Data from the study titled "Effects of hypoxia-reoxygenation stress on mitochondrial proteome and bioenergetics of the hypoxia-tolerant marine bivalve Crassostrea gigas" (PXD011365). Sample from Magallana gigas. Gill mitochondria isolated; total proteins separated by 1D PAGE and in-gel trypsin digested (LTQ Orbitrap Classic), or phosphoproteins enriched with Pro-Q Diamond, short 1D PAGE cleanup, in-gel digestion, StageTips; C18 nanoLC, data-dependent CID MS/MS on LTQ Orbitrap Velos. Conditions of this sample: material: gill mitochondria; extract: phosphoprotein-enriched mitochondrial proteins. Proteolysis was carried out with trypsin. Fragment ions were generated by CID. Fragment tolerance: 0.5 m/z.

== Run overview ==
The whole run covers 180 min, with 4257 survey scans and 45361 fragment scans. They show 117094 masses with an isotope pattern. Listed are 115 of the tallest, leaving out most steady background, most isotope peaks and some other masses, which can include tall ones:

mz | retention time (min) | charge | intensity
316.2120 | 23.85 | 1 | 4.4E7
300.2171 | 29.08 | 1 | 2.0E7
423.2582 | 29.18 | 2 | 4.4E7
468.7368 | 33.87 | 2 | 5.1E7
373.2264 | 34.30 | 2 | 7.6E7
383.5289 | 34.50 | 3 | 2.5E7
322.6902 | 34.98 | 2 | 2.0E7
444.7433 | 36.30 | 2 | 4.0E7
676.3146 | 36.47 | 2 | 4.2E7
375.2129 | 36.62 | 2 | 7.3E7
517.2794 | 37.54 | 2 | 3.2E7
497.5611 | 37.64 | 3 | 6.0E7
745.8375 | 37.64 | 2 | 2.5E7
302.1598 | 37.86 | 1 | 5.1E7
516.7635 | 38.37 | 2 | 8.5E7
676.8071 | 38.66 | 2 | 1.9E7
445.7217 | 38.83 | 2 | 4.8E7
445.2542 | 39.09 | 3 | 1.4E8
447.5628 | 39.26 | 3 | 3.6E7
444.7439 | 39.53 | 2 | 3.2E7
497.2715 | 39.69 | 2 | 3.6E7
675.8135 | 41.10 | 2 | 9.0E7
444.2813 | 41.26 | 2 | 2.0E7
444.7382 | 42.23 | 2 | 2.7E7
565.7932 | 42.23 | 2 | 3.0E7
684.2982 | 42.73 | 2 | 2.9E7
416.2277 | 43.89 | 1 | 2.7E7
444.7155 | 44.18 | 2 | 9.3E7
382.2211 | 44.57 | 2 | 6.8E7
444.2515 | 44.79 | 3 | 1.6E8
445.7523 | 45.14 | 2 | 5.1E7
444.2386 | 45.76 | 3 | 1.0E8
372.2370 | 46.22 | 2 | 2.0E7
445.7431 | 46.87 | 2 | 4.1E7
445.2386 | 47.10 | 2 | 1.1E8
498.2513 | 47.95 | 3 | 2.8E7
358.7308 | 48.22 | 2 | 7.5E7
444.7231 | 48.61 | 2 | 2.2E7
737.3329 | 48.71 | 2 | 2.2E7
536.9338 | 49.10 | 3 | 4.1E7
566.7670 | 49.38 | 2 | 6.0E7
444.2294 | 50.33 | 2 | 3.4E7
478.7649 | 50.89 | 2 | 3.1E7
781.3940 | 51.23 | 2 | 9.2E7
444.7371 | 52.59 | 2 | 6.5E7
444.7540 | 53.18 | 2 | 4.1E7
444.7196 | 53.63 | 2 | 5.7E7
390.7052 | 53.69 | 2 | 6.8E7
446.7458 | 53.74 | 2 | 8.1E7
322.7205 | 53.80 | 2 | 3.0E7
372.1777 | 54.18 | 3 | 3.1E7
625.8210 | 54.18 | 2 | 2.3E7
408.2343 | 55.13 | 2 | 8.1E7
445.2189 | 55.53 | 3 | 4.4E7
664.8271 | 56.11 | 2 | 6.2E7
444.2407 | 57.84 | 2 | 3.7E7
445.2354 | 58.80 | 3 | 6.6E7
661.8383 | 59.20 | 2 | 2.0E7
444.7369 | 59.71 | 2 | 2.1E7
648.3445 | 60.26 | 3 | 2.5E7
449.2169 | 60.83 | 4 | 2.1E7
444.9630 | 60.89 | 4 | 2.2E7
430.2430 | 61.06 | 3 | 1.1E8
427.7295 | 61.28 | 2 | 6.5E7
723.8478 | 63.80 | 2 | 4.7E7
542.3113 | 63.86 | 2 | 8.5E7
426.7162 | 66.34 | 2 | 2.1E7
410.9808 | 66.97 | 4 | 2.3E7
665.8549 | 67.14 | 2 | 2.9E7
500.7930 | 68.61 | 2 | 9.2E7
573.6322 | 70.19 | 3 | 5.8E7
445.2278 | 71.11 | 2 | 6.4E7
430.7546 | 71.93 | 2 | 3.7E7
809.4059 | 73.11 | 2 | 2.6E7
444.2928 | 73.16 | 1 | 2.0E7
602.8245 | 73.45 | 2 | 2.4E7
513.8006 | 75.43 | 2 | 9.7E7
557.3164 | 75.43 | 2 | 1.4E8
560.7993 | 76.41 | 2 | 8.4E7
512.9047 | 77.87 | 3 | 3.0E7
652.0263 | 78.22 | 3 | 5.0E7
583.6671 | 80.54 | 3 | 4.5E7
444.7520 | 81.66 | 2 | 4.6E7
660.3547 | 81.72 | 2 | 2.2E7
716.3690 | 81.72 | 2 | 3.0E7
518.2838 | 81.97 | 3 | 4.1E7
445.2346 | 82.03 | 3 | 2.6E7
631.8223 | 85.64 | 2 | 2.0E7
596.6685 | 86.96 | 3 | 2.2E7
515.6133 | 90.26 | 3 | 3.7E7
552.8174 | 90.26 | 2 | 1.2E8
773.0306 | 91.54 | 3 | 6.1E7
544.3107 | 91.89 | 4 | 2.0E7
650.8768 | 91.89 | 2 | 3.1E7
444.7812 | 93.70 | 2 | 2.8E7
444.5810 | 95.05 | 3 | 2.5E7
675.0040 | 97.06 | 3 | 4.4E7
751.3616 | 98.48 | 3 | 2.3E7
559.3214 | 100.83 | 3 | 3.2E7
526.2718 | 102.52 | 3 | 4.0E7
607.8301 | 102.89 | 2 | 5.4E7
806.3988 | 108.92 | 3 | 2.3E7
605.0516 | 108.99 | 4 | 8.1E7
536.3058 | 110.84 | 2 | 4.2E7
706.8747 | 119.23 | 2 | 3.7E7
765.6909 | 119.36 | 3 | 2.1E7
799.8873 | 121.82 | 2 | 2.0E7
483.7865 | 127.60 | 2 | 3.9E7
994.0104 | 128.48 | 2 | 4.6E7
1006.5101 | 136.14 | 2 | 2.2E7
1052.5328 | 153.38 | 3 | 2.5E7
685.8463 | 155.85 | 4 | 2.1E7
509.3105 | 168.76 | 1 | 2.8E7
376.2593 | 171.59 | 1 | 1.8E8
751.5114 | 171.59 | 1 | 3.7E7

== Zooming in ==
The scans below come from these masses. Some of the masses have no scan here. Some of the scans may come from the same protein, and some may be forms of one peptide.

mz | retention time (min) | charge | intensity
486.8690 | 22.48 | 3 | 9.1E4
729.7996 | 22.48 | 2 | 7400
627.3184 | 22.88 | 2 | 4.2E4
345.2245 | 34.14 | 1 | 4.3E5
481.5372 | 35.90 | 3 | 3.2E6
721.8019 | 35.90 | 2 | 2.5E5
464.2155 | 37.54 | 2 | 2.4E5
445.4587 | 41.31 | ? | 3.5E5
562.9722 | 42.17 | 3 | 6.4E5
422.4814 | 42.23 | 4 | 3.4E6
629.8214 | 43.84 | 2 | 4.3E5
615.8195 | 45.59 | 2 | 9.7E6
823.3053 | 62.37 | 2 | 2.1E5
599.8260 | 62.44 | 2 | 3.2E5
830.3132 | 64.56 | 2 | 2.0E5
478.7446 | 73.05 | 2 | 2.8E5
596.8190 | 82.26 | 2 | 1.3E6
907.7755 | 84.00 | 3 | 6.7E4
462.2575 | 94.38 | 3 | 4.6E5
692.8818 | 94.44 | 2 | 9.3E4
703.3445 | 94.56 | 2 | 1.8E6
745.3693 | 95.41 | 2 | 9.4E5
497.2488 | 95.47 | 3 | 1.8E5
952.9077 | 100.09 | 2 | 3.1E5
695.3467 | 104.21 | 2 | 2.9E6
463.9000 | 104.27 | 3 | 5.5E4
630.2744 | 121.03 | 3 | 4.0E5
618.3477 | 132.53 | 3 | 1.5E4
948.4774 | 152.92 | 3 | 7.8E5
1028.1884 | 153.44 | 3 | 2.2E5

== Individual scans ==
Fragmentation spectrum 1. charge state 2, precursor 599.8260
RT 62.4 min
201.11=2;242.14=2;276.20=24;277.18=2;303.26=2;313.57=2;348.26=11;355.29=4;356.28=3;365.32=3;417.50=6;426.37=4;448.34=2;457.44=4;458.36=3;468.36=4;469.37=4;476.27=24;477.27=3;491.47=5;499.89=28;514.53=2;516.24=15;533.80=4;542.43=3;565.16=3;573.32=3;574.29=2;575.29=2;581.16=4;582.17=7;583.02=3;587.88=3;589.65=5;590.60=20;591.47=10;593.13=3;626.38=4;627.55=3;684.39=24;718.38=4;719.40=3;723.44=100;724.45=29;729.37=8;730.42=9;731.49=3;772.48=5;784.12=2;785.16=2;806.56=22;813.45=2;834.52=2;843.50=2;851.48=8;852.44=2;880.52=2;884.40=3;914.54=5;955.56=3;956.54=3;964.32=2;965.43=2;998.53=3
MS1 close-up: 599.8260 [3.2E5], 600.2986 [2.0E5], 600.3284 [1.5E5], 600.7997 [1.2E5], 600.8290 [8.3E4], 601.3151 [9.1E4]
Candidate: SLFQPPPTSPK (prob. 0.99)
From: a variant or close relative of Uncharacterized protein (CGI_10010434, K1QE43, Magallana gigas)
Identified fragments:
  626.38 y6
  723.44 y7
  998.53 y9
  499.89 y9(2+)
  201.11 b2
  348.26 b3
  476.27 b4
  573.32 b5
  955.56 b9
  834.52 y8-NH3
  448.34 a4
  590.60 precursor-H2O(2+)
  477.27 b4+i
  724.45 y7+i

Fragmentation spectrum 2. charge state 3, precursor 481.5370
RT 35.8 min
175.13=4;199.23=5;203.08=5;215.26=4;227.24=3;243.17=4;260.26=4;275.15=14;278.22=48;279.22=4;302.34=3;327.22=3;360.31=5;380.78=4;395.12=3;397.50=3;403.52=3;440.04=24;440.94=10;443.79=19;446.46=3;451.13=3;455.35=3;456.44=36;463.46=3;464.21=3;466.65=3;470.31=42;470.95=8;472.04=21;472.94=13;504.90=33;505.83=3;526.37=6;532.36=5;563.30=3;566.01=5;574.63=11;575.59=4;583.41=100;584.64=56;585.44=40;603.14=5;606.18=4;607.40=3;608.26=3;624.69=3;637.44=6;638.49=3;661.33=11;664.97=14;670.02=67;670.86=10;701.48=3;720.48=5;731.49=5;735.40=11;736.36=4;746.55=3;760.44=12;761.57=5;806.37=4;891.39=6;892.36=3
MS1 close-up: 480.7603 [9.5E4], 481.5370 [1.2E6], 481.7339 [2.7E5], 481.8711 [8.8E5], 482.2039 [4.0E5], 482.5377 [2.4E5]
Candidate: NC[+57.0215]C[+57.0215]GASRPFDMK (prob. 0.99)
From: Phospholipid scramblase (A0A8W8J213, Magallana gigas)
Identified fragments:
  278.22 y2
  637.44 y5
  397.50 y6(2+)
  504.90 y9(2+)
  664.97 y11(2+)
  275.15 b2
  563.30 b5
  806.37 b7
  583.41 b10(2+)
  574.63 b10-H2O(2+) or b10-NH3(2+)
  638.49 y5+i

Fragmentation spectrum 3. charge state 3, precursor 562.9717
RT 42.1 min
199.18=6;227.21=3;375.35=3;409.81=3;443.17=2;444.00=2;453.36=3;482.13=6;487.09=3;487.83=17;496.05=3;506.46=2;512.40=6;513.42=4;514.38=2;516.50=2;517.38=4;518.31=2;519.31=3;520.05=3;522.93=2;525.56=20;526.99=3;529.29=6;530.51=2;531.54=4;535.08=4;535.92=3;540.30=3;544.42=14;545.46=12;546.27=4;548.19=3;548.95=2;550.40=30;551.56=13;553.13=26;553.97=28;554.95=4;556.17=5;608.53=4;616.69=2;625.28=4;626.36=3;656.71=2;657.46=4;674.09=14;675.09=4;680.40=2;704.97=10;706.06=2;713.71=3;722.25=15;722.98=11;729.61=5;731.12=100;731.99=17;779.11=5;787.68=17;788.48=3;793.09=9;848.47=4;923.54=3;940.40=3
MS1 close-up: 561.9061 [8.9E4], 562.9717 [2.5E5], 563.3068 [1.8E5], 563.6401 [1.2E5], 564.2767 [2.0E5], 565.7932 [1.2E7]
Candidate: ILNNQNHEVIHLSR (prob. 0.99)
From: Phospholipid scramblase (A0A8W8J213, Magallana gigas)
Identified fragments:
  375.35 y3
  512.40 y4
  625.28 y5
  553.13 y9(2+)
  674.09 y11(2+)
  731.12 y12(2+)
  487.83 y12(3+)
  787.68 y13(2+)
  525.56 y13(3+)
  227.21 b2
  199.18 a2

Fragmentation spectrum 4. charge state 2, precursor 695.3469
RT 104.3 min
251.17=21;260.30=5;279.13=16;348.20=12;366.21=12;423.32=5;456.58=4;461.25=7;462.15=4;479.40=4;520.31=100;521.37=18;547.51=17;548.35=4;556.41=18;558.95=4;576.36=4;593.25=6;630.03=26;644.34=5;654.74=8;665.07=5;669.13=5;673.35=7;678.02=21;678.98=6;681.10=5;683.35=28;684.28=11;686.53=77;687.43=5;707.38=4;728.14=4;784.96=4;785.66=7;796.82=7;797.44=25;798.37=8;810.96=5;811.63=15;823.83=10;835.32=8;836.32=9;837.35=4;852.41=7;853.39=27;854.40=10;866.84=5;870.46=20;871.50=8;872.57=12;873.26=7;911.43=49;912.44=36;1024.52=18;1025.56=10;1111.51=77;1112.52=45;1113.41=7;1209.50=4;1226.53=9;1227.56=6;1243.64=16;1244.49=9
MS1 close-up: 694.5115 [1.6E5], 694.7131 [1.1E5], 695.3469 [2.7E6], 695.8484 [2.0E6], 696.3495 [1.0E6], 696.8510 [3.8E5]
Candidate: MFSLNNYPYIK (prob. 0.99)
From: Uncharacterized protein (CGI_10010434, K1QE43, Magallana gigas)
Identified fragments:
  260.30 y2
  423.32 y3
  520.31 y4
  683.35 y5
  797.44 y6
  911.43 y7
  1024.52 y8
  1111.51 y9
  556.41 y9(2+)
  630.03 y10(2+)
  279.13 b2
  366.21 b3
  593.25 b5
  707.38 b6
  870.46 b7
  1243.64 b10
  547.51 y9-H2O(2+)
  348.20 b3-H2O
  461.25 b4-H2O
  576.36 b5-NH3
  852.41 b7-H2O
  853.39 b7-NH3
  1226.53 b10-NH3
  251.17 a2
  686.53 precursor-H2O(2+)
  521.37 y4+i
  684.28 y5+i
  798.37 y6+i
  854.40 b7-NH3+i
  871.50 b7+i
  912.44 y7+i
  1025.56 y8+i
  1112.52 y9+i
  1227.56 b10-NH3+i
  1244.49 b10+i

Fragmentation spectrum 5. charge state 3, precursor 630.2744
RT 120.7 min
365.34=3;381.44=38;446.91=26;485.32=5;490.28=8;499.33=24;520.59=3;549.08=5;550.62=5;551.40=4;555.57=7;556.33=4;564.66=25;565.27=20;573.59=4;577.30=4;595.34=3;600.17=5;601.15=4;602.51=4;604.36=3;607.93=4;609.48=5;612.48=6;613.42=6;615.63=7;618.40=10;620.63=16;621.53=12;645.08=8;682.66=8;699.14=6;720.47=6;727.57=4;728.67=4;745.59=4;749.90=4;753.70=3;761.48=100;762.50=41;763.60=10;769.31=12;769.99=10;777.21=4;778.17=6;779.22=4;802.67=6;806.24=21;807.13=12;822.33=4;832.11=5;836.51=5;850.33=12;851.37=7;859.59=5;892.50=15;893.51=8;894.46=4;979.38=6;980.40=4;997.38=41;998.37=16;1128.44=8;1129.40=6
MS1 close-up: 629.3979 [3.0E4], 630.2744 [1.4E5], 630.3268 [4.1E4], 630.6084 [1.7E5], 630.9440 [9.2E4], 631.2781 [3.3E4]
Candidate: C[+57.0215]AEESTDGFMPDLAFAK (prob. 0.90)
From: Uncharacterized protein (CGI_10010434, K1QE43, Magallana gigas)
Identified fragments:
  365.34 y3
  761.48 y7
  381.44 y7(2+)
  892.50 y8
  446.91 y8(2+)
  577.30 b5
  850.33 b8
  997.38 b9
  499.33 b9(2+)
  1128.44 b10
  564.66 b10(2+)
  836.51 b15(2+)
  979.38 b9-H2O
  762.50 y7+i
  851.37 b8+i
  893.51 y8+i
  980.40 b9-H2O+i
  998.37 b9+i
  1129.40 b10+i

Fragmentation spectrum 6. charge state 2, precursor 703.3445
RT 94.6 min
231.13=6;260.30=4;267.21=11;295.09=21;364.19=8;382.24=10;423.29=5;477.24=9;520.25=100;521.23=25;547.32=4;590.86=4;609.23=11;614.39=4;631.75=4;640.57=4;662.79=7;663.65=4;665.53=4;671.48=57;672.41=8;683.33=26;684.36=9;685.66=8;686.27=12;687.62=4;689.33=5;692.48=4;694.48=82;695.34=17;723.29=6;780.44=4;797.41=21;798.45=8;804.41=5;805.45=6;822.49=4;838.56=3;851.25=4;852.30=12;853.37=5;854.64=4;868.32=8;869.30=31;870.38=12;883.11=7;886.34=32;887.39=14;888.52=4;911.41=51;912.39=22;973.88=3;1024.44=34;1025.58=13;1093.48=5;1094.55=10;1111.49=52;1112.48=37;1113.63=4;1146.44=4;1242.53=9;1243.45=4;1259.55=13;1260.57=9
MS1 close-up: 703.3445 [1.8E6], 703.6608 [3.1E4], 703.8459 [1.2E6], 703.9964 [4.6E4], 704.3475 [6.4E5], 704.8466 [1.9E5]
Relative to scan 4, the neutral mass is about 16.00 Da heavier. The peaks in common include scan 4's y2, y3, y4, y5, y6, y7, y8 and y9. Moved by the same mass: scan 4's b2 to 295.09, b3 to 382.24, b5 to 609.23, b6 to 723.29, b7 to 886.34.
Candidate: M[+15.9949]FSLNNYPYIK (prob. 0.99)
From: Uncharacterized protein (CGI_10010434, K1QE43, Magallana gigas)
Identified fragments:
  260.30 y2
  423.29 y3
  520.25 y4
  683.33 y5
  797.41 y6
  911.41 y7
  1024.44 y8
  1111.49 y9
  295.09 b2
  382.24 b3
  609.23 b5
  723.29 b6
  886.34 b7
  1146.44 b9
  1259.55 b10
  780.44 y6-NH3
  1093.48 y9-H2O
  1094.55 y9-NH3
  364.19 b3-H2O
  477.24 b4-H2O
  868.32 b7-H2O
  869.30 b7-NH3
  1242.53 b10-NH3
  267.21 a2
  694.48 precursor-H2O(2+)
  521.23 y4+i
  684.36 y5+i
  798.45 y6+i
  870.38 b7-NH3+i
  887.39 b7+i
  912.39 y7+i
  1025.58 y8+i
  1112.48 y9+i
  1243.45 b10-NH3+i
  1260.57 b10+i

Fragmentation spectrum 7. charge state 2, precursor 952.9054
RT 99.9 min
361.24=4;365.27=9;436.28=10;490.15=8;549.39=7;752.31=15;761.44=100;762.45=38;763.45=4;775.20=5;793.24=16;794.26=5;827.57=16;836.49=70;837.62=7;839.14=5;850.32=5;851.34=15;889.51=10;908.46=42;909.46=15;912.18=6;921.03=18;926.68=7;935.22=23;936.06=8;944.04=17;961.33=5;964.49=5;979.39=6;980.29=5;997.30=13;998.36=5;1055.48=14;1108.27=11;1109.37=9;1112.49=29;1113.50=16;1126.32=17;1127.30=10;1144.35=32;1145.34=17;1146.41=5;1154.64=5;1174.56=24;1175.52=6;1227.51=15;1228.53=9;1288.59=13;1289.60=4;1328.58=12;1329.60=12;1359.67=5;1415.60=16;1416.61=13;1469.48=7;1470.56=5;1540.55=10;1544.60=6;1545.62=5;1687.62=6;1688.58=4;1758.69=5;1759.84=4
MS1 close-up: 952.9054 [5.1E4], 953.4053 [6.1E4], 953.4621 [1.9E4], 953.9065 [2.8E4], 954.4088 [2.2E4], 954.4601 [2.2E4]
Against scan 5, this peptide measures about 15.99 Da heavier. The peaks in common include that scan's b8, b9, y3 and y7. Moved by the same mass: that scan's b10 to 1144.35, y8 to 908.46.
Candidate: C[+57.0215]AEESTDGFM[+15.9949]PDLAFAK (prob. 0.99)
From: Uncharacterized protein (CGI_10010434, K1QE43, Magallana gigas)
Identified fragments:
  365.27 y3
  436.28 y4
  549.39 y5
  761.44 y7
  908.46 y8
  1055.48 y9
  1112.49 y10
  1227.51 y11
  1328.58 y12
  1415.60 y13
  1544.60 y14
  361.24 b3
  490.15 b4
  793.24 b7
  850.32 b8
  997.30 b9
  1144.35 b10
  1469.48 b13
  1540.55 b14
  1687.62 b15
  1758.69 b16
  775.20 b7-H2O
  979.39 b9-H2O
  1126.32 b10-H2O
  944.04 precursor-H2O(2+)
  762.45 y7+i
  794.26 b7+i
  909.46 y8+i
  998.36 b9+i
  1113.50 y10+i
  1127.30 b10-H2O+i
  1145.34 b10+i
  1228.53 y11+i
  1329.60 y12+i
  1416.61 y13+i
  1470.56 b13+i
  1545.62 y14+i
  1688.58 b15+i
  1759.84 b16+i

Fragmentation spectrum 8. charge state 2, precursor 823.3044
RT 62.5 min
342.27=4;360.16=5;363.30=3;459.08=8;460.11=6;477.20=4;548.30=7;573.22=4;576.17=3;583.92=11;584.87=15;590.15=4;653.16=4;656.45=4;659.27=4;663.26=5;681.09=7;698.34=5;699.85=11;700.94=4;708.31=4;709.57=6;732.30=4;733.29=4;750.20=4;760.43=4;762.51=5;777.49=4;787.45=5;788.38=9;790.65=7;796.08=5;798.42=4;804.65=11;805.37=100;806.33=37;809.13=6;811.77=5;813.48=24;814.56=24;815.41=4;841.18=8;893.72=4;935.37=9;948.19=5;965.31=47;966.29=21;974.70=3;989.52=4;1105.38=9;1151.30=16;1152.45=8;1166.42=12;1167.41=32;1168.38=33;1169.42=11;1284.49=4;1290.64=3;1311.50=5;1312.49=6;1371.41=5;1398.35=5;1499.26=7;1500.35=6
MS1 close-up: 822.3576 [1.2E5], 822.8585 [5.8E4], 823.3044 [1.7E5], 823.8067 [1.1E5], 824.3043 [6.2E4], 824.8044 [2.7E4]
Candidate: C[+57.0215]SSC[+57.0215]WC[+57.0215]PC[+57.0215]C[+57.0215]LQK (prob. 0.99)
From: Phospholipid scramblase (A0A8W8J213, Magallana gigas)
Identified fragments:
  548.30 y4
  708.31 y5
  805.37 y6
  965.31 y7
  1151.30 y8
  576.17 y8(2+)
  1311.50 y9
  1398.35 y10
  699.85 y10(2+)
  681.09 b5
  841.18 b6
  1371.41 b10
  1499.26 b11
  788.38 y6-NH3
  477.20 b4-H2O
  663.26 b5-H2O
  653.16 a5
  806.33 y6+i
  966.29 y7+i
  1152.45 y8+i
  1500.35 b11+i

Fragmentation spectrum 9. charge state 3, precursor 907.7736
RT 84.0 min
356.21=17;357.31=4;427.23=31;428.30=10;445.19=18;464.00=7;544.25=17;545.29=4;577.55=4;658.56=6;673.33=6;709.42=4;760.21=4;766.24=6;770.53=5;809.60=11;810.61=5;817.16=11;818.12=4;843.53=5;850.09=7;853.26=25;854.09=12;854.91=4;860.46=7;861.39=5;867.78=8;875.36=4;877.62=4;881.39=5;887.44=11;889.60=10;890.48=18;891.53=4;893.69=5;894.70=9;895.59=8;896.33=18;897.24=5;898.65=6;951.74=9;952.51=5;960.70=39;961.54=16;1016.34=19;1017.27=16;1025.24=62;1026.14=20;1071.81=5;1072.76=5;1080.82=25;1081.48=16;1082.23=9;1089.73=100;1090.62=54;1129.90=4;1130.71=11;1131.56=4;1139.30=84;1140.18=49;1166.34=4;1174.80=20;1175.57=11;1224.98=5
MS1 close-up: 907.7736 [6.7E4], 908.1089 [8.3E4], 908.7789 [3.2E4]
Candidate: [+42.0106]-TETAVEENTSSNTYIIRPNFQHK (prob. 0.99)
From: Tctex1 domain-containing protein 2 (CGI_10005668, K1PA73, Magallana gigas)
Identified fragments:
  770.53 y6
  658.56 y10(2+)
  809.60 y13(2+)
  960.70 y16(2+)
  1089.73 y18(2+)
  1139.30 y19(2+)
  1174.80 y20(2+)
  817.16 y21(3+)
  445.19 b4
  544.25 b5
  894.70 y15-H2O(2+)
  356.21 b3-H2O
  427.23 b4-H2O
  889.60 b16-H2O(2+)
  1025.24 y17(2+) or b18(2+)
  357.31 b3-H2O+i
  428.30 b4-H2O+i
  545.29 b5+i

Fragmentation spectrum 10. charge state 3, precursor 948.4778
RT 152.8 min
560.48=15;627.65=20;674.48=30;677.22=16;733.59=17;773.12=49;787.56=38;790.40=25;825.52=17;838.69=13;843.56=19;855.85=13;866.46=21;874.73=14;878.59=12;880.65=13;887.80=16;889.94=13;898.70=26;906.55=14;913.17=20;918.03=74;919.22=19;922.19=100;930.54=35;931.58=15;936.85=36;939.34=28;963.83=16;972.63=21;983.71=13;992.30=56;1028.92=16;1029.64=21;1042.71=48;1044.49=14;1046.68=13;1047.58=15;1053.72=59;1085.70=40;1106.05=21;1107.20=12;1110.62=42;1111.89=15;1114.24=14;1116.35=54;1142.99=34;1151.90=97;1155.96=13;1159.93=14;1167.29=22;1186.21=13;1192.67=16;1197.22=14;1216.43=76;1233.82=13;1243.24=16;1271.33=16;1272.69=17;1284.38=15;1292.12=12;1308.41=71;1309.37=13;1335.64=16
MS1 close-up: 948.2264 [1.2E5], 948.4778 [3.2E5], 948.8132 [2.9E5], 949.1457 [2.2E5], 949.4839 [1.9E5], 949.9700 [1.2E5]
Candidate: VEALEAFTGFETNNKYEILNSLGQR (prob. 0.99)
From: Phospholipid scramblase (A0A8W8J213, Magallana gigas)
Identified fragments:
  560.48 y5
  674.48 y6
  787.56 y7
  1029.64 y9
  1192.67 y10
  825.52 y14(2+)
  889.94 y15(2+)
  992.30 y17(2+)
  1042.71 y18(2+)
  1116.35 y19(2+)
  1151.90 y20(2+)
  1216.43 y21(2+)
  1272.69 y22(2+)
  1308.41 y23(2+)
  972.63 b17(2+)
  1028.92 b18(2+)
  1085.70 b19(2+)
  1142.99 b20(2+)
  1186.21 b21(2+)
  1271.33 b23(2+)
  1047.58 b10-H2O
  1233.82 b22-H2O(2+)
  963.83 y16(2+) or b17-H2O(2+)

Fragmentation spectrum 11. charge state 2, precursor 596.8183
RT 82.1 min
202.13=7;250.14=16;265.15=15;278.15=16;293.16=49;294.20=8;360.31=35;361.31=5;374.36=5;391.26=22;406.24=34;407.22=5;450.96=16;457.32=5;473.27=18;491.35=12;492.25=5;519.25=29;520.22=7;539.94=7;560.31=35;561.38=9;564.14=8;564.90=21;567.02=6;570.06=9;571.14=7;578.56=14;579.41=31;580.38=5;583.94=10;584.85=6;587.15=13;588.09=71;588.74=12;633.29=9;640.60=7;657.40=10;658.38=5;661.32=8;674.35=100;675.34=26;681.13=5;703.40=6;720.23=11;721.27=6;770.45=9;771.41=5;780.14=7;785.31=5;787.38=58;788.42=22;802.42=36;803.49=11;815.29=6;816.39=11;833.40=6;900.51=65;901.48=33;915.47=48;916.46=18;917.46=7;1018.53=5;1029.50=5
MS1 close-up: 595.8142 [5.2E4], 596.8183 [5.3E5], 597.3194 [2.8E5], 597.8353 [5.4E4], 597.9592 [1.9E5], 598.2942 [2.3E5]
Compared with scan 10, this peptide measures about 1650.79 Da lighter. Recurring here: scan 10's y5, y6, y7 and y9.
Candidate: YEILNSLGQR (prob. 0.99)
From: Phospholipid scramblase (A0A8W8J213, Magallana gigas)
Identified fragments:
  360.31 y3
  473.27 y4
  560.31 y5
  674.35 y6
  787.38 y7
  900.51 y8
  450.96 y8(2+)
  1029.50 y9
  293.16 b2
  406.24 b3
  519.25 b4
  633.29 b5
  720.23 b6
  833.40 b7
  1018.53 b9
  657.40 y6-NH3
  770.45 y7-NH3
  703.40 b6-NH3
  816.39 b7-NH3
  265.15 a2
  491.35 a4
  588.09 precursor-H2O(2+)
  361.31 y3+i
  407.22 b3+i
  520.22 b4+i
  561.38 y5+i
  658.38 y6-NH3+i
  675.34 y6+i
  721.27 b6+i
  771.41 y7-NH3+i
  788.42 y7+i
  901.48 y8+i

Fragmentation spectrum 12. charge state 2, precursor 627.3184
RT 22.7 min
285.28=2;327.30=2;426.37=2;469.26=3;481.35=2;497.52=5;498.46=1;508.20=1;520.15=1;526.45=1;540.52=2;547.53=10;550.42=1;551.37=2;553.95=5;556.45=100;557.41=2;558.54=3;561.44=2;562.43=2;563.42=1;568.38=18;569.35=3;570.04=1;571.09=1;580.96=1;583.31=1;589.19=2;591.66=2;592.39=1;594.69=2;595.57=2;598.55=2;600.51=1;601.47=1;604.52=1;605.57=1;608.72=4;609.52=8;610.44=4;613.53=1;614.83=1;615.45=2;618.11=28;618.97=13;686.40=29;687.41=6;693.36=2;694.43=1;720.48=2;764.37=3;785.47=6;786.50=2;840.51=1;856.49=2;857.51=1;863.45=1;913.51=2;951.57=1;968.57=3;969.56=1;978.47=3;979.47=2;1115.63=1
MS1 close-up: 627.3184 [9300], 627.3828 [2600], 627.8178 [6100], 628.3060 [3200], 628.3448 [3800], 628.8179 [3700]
Candidate: AAPTQVPANC[+57.0215]PK (prob. 0.99)
From: Phospholipid scramblase (A0A8W8J213, Magallana gigas)
Identified fragments:
  686.40 y6
  785.47 y7
  556.45 y10(2+)
  469.26 b5
  568.38 b6
  547.53 y10-H2O(2+)
  618.11 precursor-H2O(2+)
  569.35 b6+i
  687.41 y6+i
  786.50 y7+i

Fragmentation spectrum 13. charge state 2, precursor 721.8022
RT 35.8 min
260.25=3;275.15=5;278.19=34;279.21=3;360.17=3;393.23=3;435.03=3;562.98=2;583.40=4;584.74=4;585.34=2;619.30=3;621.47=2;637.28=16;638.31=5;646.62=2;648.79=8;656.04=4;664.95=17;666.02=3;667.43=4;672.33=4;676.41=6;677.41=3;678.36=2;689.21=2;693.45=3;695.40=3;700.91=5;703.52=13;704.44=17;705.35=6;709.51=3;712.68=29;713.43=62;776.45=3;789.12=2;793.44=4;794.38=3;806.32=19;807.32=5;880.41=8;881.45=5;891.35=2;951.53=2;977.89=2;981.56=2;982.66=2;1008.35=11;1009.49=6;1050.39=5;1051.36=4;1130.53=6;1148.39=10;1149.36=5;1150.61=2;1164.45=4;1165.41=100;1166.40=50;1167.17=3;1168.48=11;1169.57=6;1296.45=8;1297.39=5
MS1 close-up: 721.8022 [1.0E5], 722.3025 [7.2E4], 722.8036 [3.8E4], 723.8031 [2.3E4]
The same neutral mass as scan 2, at another charge and at about the same time. Shared peaks include scan 2's b2, b7, y2, y5 and y11(2+).
Candidate: NC[+57.0215]C[+57.0215]GASRPFDMK (prob. 0.99)
From: Phospholipid scramblase (A0A8W8J213, Magallana gigas)
Identified fragments:
  278.19 y2
  393.23 y3
  637.28 y5
  793.44 y6
  880.41 y7
  951.53 y8
  1008.35 y9
  1168.48 y10
  584.74 y10(2+)
  664.95 y11(2+)
  275.15 b2
  435.03 b3
  806.32 b7
  1050.39 b9
  1165.41 b10
  1296.45 b11
  619.30 y5-H2O
  1148.39 b10-NH3
  712.68 precursor-H2O(2+)
  638.31 y5+i
  807.32 b7+i
  881.45 y7+i
  1009.49 y9+i
  1051.36 b9+i
  1149.36 b10-NH3+i
  1166.40 b10+i
  1169.57 y10+i
  1297.39 b11+i

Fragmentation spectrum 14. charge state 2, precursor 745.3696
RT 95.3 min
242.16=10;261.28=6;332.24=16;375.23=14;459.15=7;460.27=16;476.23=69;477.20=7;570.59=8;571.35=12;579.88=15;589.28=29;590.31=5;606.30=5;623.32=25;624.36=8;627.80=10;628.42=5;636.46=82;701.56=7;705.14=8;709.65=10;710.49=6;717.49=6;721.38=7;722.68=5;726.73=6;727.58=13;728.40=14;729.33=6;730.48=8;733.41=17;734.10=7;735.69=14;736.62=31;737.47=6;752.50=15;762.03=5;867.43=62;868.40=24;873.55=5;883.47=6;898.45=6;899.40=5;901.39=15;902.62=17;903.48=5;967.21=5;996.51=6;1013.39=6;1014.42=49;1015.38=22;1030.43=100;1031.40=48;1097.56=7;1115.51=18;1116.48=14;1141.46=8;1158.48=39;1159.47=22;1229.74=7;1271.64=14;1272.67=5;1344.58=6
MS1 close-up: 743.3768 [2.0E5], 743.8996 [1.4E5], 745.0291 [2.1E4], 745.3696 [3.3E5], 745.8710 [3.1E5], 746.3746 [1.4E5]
Candidate: AFLQYDYITNNK (prob. 0.99)
From: Protein NATD1 (A0A8W8M4A5, Magallana gigas)
Identified fragments:
  261.28 y2
  375.23 y3
  476.23 y4
  589.28 y5
  752.50 y6
  867.43 y7
  1030.43 y8
  1158.48 y9
  579.88 y9(2+)
  1271.64 y10
  636.46 y10(2+)
  332.24 b3
  460.27 b4
  623.32 b5
  901.39 b7
  1014.42 b8
  1115.51 b9
  459.15 y4-NH3
  571.35 y5-H2O
  1013.39 y8-NH3
  1141.46 y9-NH3
  606.30 b5-NH3
  721.38 b6-NH3
  883.47 b7-H2O
  996.51 b8-H2O
  1097.56 b9-H2O
  736.62 precursor-H2O(2+)
  477.20 y4+i
  590.31 y5+i
  624.36 b5+i
  868.40 y7+i
  1015.38 b8+i
  1031.40 y8+i
  1116.48 b9+i
  1159.47 y9+i
  1272.67 y10+i

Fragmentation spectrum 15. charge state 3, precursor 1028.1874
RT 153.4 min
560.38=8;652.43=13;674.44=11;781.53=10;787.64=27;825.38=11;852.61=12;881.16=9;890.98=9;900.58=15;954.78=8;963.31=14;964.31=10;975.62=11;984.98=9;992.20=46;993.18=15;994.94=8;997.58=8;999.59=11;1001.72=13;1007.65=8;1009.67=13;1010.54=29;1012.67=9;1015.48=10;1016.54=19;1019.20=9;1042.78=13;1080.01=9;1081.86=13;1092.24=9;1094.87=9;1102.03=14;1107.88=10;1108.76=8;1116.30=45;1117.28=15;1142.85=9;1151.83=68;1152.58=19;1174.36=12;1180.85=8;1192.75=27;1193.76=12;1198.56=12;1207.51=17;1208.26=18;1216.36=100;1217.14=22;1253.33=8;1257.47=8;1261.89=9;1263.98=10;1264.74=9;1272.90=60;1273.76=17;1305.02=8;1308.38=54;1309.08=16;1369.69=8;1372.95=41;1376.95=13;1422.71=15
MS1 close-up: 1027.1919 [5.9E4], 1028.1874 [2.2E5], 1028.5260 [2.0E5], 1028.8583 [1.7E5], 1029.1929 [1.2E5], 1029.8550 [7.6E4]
Against scan 10, the neutral mass is about 239.13 Da heavier. Recurring here: scan 10's y10, y17(2+), y18(2+), y19(2+), y20(2+), y21(2+), y22(2+) and y23(2+). Shifted by that mass, divided by the ion's charge: that scan's b17(2+) to 1092.24 (b19(2+) here).
Candidate: [-17.0265]-QKVEALEAFTGFETNNKYEILNSLGQR (prob. 0.99)
From: Phospholipid scramblase (A0A8W8J213, Magallana gigas)
Identified fragments:
  560.38 y5
  674.44 y6
  787.64 y7
  900.58 y8
  1192.75 y10
  992.20 y17(2+)
  1042.78 y18(2+)
  1116.30 y19(2+)
  1151.83 y20(2+)
  1216.36 y21(2+)
  1272.90 y22(2+)
  1308.38 y23(2+)
  1372.95 y24(2+)
  652.43 b6
  781.53 b7
  852.61 b8
  999.59 b9
  1092.24 b19(2+)
  1253.33 b22-H2O(2+)
  825.38 y14(2+) or b15(2+)
  1193.76 y10+i

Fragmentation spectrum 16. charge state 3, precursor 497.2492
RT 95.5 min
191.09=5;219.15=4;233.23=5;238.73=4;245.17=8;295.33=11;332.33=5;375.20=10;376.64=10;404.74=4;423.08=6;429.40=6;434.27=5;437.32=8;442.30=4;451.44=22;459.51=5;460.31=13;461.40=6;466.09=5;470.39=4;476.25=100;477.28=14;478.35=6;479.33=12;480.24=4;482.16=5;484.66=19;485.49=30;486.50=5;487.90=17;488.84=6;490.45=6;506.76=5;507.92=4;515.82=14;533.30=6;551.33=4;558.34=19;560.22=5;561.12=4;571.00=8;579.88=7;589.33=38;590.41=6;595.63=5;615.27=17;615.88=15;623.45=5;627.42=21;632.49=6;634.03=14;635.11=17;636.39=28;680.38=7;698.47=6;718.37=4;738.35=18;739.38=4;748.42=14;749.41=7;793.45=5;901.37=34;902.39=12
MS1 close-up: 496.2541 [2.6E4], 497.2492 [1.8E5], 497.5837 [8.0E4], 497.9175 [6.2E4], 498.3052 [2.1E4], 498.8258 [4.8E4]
Same neutral mass as scan 14, in a different charge state and at about the same time. Recurring here: that scan's b4, b5, b7, y3, y4, y5, y9(2+) and y10(2+).
Candidate: AFLQYDYITNNK (prob. 0.99)
From: Protein NATD1 (A0A8W8M4A5, Magallana gigas)
Identified fragments:
  375.20 y3
  476.25 y4
  589.33 y5
  295.33 y5(2+)
  376.64 y6(2+)
  434.27 y7(2+)
  515.82 y8(2+)
  579.88 y9(2+)
  636.39 y10(2+)
  219.15 b2
  332.33 b3
  460.31 b4
  623.45 b5
  738.35 b6
  901.37 b7
  451.44 b7(2+)
  558.34 b9(2+)
  615.27 b10(2+)
  571.00 y9-H2O(2+)
  627.42 y10-H2O(2+)
  191.09 a2
  477.28 y4+i
  590.41 y5+i
  739.38 b6+i
  902.39 b7+i

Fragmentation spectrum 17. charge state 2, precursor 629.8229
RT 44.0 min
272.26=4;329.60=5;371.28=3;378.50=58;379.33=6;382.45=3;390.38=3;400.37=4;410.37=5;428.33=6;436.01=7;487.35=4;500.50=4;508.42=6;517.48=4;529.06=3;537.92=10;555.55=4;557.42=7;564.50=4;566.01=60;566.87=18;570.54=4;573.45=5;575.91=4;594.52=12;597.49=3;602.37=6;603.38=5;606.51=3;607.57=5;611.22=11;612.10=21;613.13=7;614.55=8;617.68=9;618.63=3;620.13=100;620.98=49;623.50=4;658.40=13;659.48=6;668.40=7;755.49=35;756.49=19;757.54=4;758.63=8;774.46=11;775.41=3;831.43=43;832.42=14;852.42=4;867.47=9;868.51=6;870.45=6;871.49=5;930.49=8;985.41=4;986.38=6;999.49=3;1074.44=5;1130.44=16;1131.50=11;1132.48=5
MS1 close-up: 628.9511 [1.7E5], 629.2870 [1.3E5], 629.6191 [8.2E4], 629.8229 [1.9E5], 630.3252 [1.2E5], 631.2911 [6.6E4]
Candidate: IAGSVGGDDALQR (prob. 0.99)
From: Neutral and basic amino acid transport protein rBAT (CGI_10008705, K1PSG6, Magallana gigas)
Identified fragments:
  487.35 y4
  602.37 y5
  774.46 y7
  831.43 y8
  930.49 y9
  1074.44 y11
  537.92 y11(2+)
  573.45 y12(2+)
  428.33 b5
  999.49 y10-H2O
  410.37 b5-H2O
  400.37 a5
  775.41 y7+i
  832.42 y8+i

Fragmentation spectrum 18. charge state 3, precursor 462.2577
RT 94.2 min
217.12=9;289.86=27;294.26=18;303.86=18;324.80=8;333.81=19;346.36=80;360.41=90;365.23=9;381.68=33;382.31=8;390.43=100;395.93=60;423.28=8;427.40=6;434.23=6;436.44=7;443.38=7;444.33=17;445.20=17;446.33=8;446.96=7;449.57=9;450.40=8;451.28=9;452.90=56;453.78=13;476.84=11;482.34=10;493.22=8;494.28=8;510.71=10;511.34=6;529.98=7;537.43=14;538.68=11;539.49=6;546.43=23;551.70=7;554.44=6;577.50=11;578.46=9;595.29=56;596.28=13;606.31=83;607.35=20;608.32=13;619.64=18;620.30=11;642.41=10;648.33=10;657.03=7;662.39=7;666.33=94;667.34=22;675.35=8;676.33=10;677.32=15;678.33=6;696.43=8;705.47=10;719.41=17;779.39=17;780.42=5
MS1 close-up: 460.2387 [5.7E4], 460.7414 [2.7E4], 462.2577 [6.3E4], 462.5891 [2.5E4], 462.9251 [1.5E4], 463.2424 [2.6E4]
Candidate: GHGIAGILAETAFK (prob. 0.98)
From: Protein NATD1 (A0A8W8M4A5, Magallana gigas)
Identified fragments:
  294.26 y2
  365.23 y3
  595.29 y5
  666.33 y6
  333.81 y6(2+)
  779.39 y7
  390.43 y7(2+)
  446.96 y8(2+)
  493.22 b6
  606.31 b7
  303.86 b7(2+)
  719.41 b8
  360.41 b8(2+)
  395.93 b9(2+)
  546.43 b12(2+)
  620.30 b13(2+)
  648.33 y6-H2O
  537.43 b12-H2O(2+)
  510.71 y10(2+) or b11(2+)
  596.28 y5+i
  607.35 b7+i
  667.34 y6+i
  780.42 y7+i

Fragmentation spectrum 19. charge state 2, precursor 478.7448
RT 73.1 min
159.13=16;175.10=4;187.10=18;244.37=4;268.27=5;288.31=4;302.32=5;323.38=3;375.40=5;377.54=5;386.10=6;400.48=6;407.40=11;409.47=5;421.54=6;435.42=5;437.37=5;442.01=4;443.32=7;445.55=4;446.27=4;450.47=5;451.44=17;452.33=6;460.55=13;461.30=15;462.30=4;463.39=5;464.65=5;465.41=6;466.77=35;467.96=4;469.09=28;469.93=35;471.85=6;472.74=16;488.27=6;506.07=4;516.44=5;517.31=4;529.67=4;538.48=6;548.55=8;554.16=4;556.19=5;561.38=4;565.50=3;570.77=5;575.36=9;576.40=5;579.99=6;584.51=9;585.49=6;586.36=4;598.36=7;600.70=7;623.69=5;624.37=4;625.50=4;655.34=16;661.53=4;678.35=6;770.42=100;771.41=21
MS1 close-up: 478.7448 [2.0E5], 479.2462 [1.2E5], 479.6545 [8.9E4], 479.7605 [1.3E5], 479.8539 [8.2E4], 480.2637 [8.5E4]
Candidate: SVDGFYIR (prob. 0.99)
From: Neutral and basic amino acid transport protein rBAT (CGI_10008705, K1PSG6, Magallana gigas)
Identified fragments:
  175.10 y1
  288.31 y2
  451.44 y3
  598.36 y4
  655.34 y5
  770.42 y6
  187.10 b2
  488.27 b5-H2O
  159.13 a2
  469.93 precursor-H2O(2+)
  452.33 y3+i
  771.41 y6+i

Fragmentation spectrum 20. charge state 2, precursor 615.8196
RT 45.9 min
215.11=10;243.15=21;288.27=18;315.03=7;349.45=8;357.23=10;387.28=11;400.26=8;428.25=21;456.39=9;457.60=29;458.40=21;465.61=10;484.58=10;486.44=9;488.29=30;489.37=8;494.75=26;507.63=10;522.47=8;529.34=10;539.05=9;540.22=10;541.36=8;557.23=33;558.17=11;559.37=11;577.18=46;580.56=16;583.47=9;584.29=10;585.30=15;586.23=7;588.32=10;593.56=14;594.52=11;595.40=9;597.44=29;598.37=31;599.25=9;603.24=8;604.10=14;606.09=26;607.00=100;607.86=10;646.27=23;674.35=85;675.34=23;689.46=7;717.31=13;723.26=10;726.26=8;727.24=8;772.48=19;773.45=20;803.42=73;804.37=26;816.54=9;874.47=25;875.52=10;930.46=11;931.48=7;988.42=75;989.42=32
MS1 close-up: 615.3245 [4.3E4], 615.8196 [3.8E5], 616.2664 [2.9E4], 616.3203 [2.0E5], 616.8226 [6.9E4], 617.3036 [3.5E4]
Candidate: IENAEGETVLR (prob. 0.99)
From: Phospholipid scramblase (A0A8W8J213, Magallana gigas)
Identified fragments:
  288.27 y2
  387.28 y3
  488.29 y4
  674.35 y6
  803.42 y7
  874.47 y8
  988.42 y9
  494.75 y9(2+)
  559.37 y10(2+)
  243.15 b2
  357.23 b3
  428.25 b4
  557.23 b5
  540.22 b5-NH3
  726.26 b7-NH3
  215.11 a2
  400.26 a4
  607.00 precursor-H2O(2+)
  489.37 y4+i
  558.17 b5+i
  675.34 y6+i
  804.37 y7+i
  875.52 y8+i
  989.42 y9+i

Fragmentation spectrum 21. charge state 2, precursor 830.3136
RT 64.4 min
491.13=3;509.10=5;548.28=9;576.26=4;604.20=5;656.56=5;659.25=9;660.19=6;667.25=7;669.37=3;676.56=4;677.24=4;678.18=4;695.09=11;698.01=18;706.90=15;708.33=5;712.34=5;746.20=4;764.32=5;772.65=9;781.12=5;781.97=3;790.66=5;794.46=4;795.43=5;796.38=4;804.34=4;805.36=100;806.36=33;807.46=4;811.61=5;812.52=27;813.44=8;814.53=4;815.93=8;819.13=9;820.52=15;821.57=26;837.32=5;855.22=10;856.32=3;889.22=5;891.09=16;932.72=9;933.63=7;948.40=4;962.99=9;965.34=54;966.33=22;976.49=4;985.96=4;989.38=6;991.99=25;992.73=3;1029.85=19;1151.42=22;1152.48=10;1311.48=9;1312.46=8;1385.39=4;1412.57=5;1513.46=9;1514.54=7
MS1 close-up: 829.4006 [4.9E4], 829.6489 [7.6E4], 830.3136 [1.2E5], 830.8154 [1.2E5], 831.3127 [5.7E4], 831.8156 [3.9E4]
Compared with scan 8, the neutral mass is about 14.02 Da heavier. Shared peaks include that scan's y4, y5, y6, y7, y8, y8(2+) and y9. Moved by the same mass: that scan's b5 to 695.09, b6 to 855.22, b10 to 1385.39, b11 to 1513.46.
Candidate: C[+71.0371]SSC[+57.0215]WC[+57.0215]PC[+57.0215]C[+57.0215]LQK (prob. 0.70)
From: Phospholipid scramblase (A0A8W8J213, Magallana gigas), if the peptide is right
Identified fragments:
  548.28 y4
  708.33 y5
  805.36 y6
  965.34 y7
  1151.42 y8
  576.26 y8(2+)
  1311.48 y9
  509.10 b4
  695.09 b5
  855.22 b6
  1385.39 b10
  1513.46 b11
  948.40 y7-NH3
  491.13 b4-H2O
  677.24 b5-H2O
  837.32 b6-H2O
  667.25 a5
  821.57 precursor-H2O(2+)
  806.36 y6+i
  856.32 b6+i
  966.33 y7+i
  1152.48 y8+i
  1312.46 y9+i
  1514.54 b11+i

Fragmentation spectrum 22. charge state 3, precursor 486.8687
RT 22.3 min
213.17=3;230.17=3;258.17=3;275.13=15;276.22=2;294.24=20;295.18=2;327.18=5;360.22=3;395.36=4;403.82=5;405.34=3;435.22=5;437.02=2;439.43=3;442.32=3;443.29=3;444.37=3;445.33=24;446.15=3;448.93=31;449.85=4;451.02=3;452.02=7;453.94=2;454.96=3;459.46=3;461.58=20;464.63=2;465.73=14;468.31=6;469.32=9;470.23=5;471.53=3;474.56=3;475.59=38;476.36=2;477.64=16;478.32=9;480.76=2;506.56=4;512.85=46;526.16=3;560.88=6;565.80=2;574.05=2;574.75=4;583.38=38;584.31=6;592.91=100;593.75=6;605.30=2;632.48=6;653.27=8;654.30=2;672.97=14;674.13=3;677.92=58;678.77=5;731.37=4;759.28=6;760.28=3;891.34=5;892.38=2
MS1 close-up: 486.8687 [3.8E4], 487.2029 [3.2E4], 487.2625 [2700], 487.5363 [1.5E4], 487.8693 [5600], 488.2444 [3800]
Relative to scan 13, the neutral mass is about 15.99 Da heavier. Shared peaks include scan 13's b2 and b3. Shifted by that mass, divided by the ion's charge: scan 13's y2 to 294.24, y5 to 653.27, y10(2+) to 592.91, y11(2+) to 672.97.
Candidate: NC[+57.0215]C[+57.0215]GASRPFDM[+15.9949]K (prob. 0.99)
From: Phospholipid scramblase (A0A8W8J213, Magallana gigas)
Identified fragments:
  294.24 y2
  653.27 y5
  405.34 y6(2+)
  448.93 y7(2+)
  512.85 y9(2+)
  592.91 y10(2+)
  672.97 y11(2+)
  275.13 b2
  435.22 b3
  583.38 b10(2+)
  654.30 y5+i

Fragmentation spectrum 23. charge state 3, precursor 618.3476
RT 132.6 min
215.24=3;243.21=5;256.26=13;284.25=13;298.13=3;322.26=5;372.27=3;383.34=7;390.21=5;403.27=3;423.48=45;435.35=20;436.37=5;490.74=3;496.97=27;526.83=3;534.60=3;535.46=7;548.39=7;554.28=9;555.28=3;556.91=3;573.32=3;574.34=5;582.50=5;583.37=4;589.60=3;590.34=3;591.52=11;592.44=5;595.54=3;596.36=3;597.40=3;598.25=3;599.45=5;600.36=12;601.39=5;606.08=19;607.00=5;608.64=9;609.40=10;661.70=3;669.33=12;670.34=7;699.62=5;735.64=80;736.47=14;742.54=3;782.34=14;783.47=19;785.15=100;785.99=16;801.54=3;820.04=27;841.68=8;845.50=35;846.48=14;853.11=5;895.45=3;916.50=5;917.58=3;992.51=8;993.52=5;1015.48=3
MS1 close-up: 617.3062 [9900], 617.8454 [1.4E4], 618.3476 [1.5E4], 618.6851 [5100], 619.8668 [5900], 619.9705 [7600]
Candidate: no peptide assigned

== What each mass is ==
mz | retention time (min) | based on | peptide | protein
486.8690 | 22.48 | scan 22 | NC[+57.0215]C[+57.0215]GASRPFDM[+15.9949]K | Phospholipid scramblase (A0A8W8J213)
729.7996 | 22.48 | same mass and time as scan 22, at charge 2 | NC[+57.0215]C[+57.0215]GASRPFDM[+15.9949]K | Phospholipid scramblase (A0A8W8J213)
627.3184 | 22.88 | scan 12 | AAPTQVPANC[+57.0215]PK | Phospholipid scramblase (A0A8W8J213)
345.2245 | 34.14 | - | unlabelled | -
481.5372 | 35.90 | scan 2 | NC[+57.0215]C[+57.0215]GASRPFDMK | Phospholipid scramblase (A0A8W8J213)
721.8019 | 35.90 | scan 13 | NC[+57.0215]C[+57.0215]GASRPFDMK | Phospholipid scramblase (A0A8W8J213)
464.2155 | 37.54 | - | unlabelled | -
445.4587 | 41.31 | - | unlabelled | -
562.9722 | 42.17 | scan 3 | ILNNQNHEVIHLSR | Phospholipid scramblase (A0A8W8J213)
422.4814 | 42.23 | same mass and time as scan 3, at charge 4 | ILNNQNHEVIHLSR | Phospholipid scramblase (A0A8W8J213)
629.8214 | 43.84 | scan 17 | IAGSVGGDDALQR | Neutral and basic amino acid transport protein rBAT (K1PSG6)
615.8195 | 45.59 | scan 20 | IENAEGETVLR | Phospholipid scramblase (A0A8W8J213)
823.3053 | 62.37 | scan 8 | C[+57.0215]SSC[+57.0215]WC[+57.0215]PC[+57.0215]C[+57.0215]LQK | Phospholipid scramblase (A0A8W8J213)
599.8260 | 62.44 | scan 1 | SLFQPPPTSPK | a variant or close relative of Uncharacterized protein (K1QE43)
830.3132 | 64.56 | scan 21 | C[+71.0371]SSC[+57.0215]WC[+57.0215]PC[+57.0215]C[+57.0215]LQK (uncertain) | Phospholipid scramblase (A0A8W8J213), if the peptide is right
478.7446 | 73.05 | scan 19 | SVDGFYIR | Neutral and basic amino acid transport protein rBAT (K1PSG6)
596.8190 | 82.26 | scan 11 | YEILNSLGQR | Phospholipid scramblase (A0A8W8J213)
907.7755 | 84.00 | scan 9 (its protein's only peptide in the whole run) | [+42.0106]-TETAVEENTSSNTYIIRPNFQHK | Tctex1 domain-containing protein 2 (K1PA73) (rests on one peptide)
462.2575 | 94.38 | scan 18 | GHGIAGILAETAFK | Protein NATD1 (A0A8W8M4A5)
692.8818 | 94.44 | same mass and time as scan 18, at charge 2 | GHGIAGILAETAFK | Protein NATD1 (A0A8W8M4A5)
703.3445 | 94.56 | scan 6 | M[+15.9949]FSLNNYPYIK | Uncharacterized protein (K1QE43)
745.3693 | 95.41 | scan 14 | AFLQYDYITNNK | Protein NATD1 (A0A8W8M4A5)
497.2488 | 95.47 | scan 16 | AFLQYDYITNNK | Protein NATD1 (A0A8W8M4A5)
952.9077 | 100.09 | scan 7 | C[+57.0215]AEESTDGFM[+15.9949]PDLAFAK | Uncharacterized protein (K1QE43)
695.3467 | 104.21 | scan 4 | MFSLNNYPYIK | Uncharacterized protein (K1QE43)
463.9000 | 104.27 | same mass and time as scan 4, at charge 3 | MFSLNNYPYIK | Uncharacterized protein (K1QE43)
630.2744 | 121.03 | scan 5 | C[+57.0215]AEESTDGFMPDLAFAK | Uncharacterized protein (K1QE43)
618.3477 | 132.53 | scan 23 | unlabelled | -
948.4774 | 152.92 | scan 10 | VEALEAFTGFETNNKYEILNSLGQR | Phospholipid scramblase (A0A8W8J213)
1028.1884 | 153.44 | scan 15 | [-17.0265]-QKVEALEAFTGFETNNKYEILNSLGQR | Phospholipid scramblase (A0A8W8J213)

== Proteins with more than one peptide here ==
- Scans 1, 4, 5, 6 and 7: 3 peptides of Uncharacterized protein (CGI_10010434, K1QE43, Magallana gigas) or of its close relatives.
- Scans 2, 3, 8, 10, 11, 12, 13, 15, 20 and 22: 8 peptides of Phospholipid scramblase (A0A8W8J213, Magallana gigas). These scans cover residues 38-49, 64-90, 104-129, 133-144 and 171-181 of its 270 residues. Scan 21 may belong here too.
- Scans 14, 16 and 18: 2 peptides of Protein NATD1 (A0A8W8M4A5, Magallana gigas). These scans cover residues 52-63 and 77-90 of its 116 residues.
- Scans 17 and 19: 2 peptides of Neutral and basic amino acid transport protein rBAT (CGI_10008705, K1PSG6, Magallana gigas). These scans cover residues 158-170 and 277-284 of its 630 residues.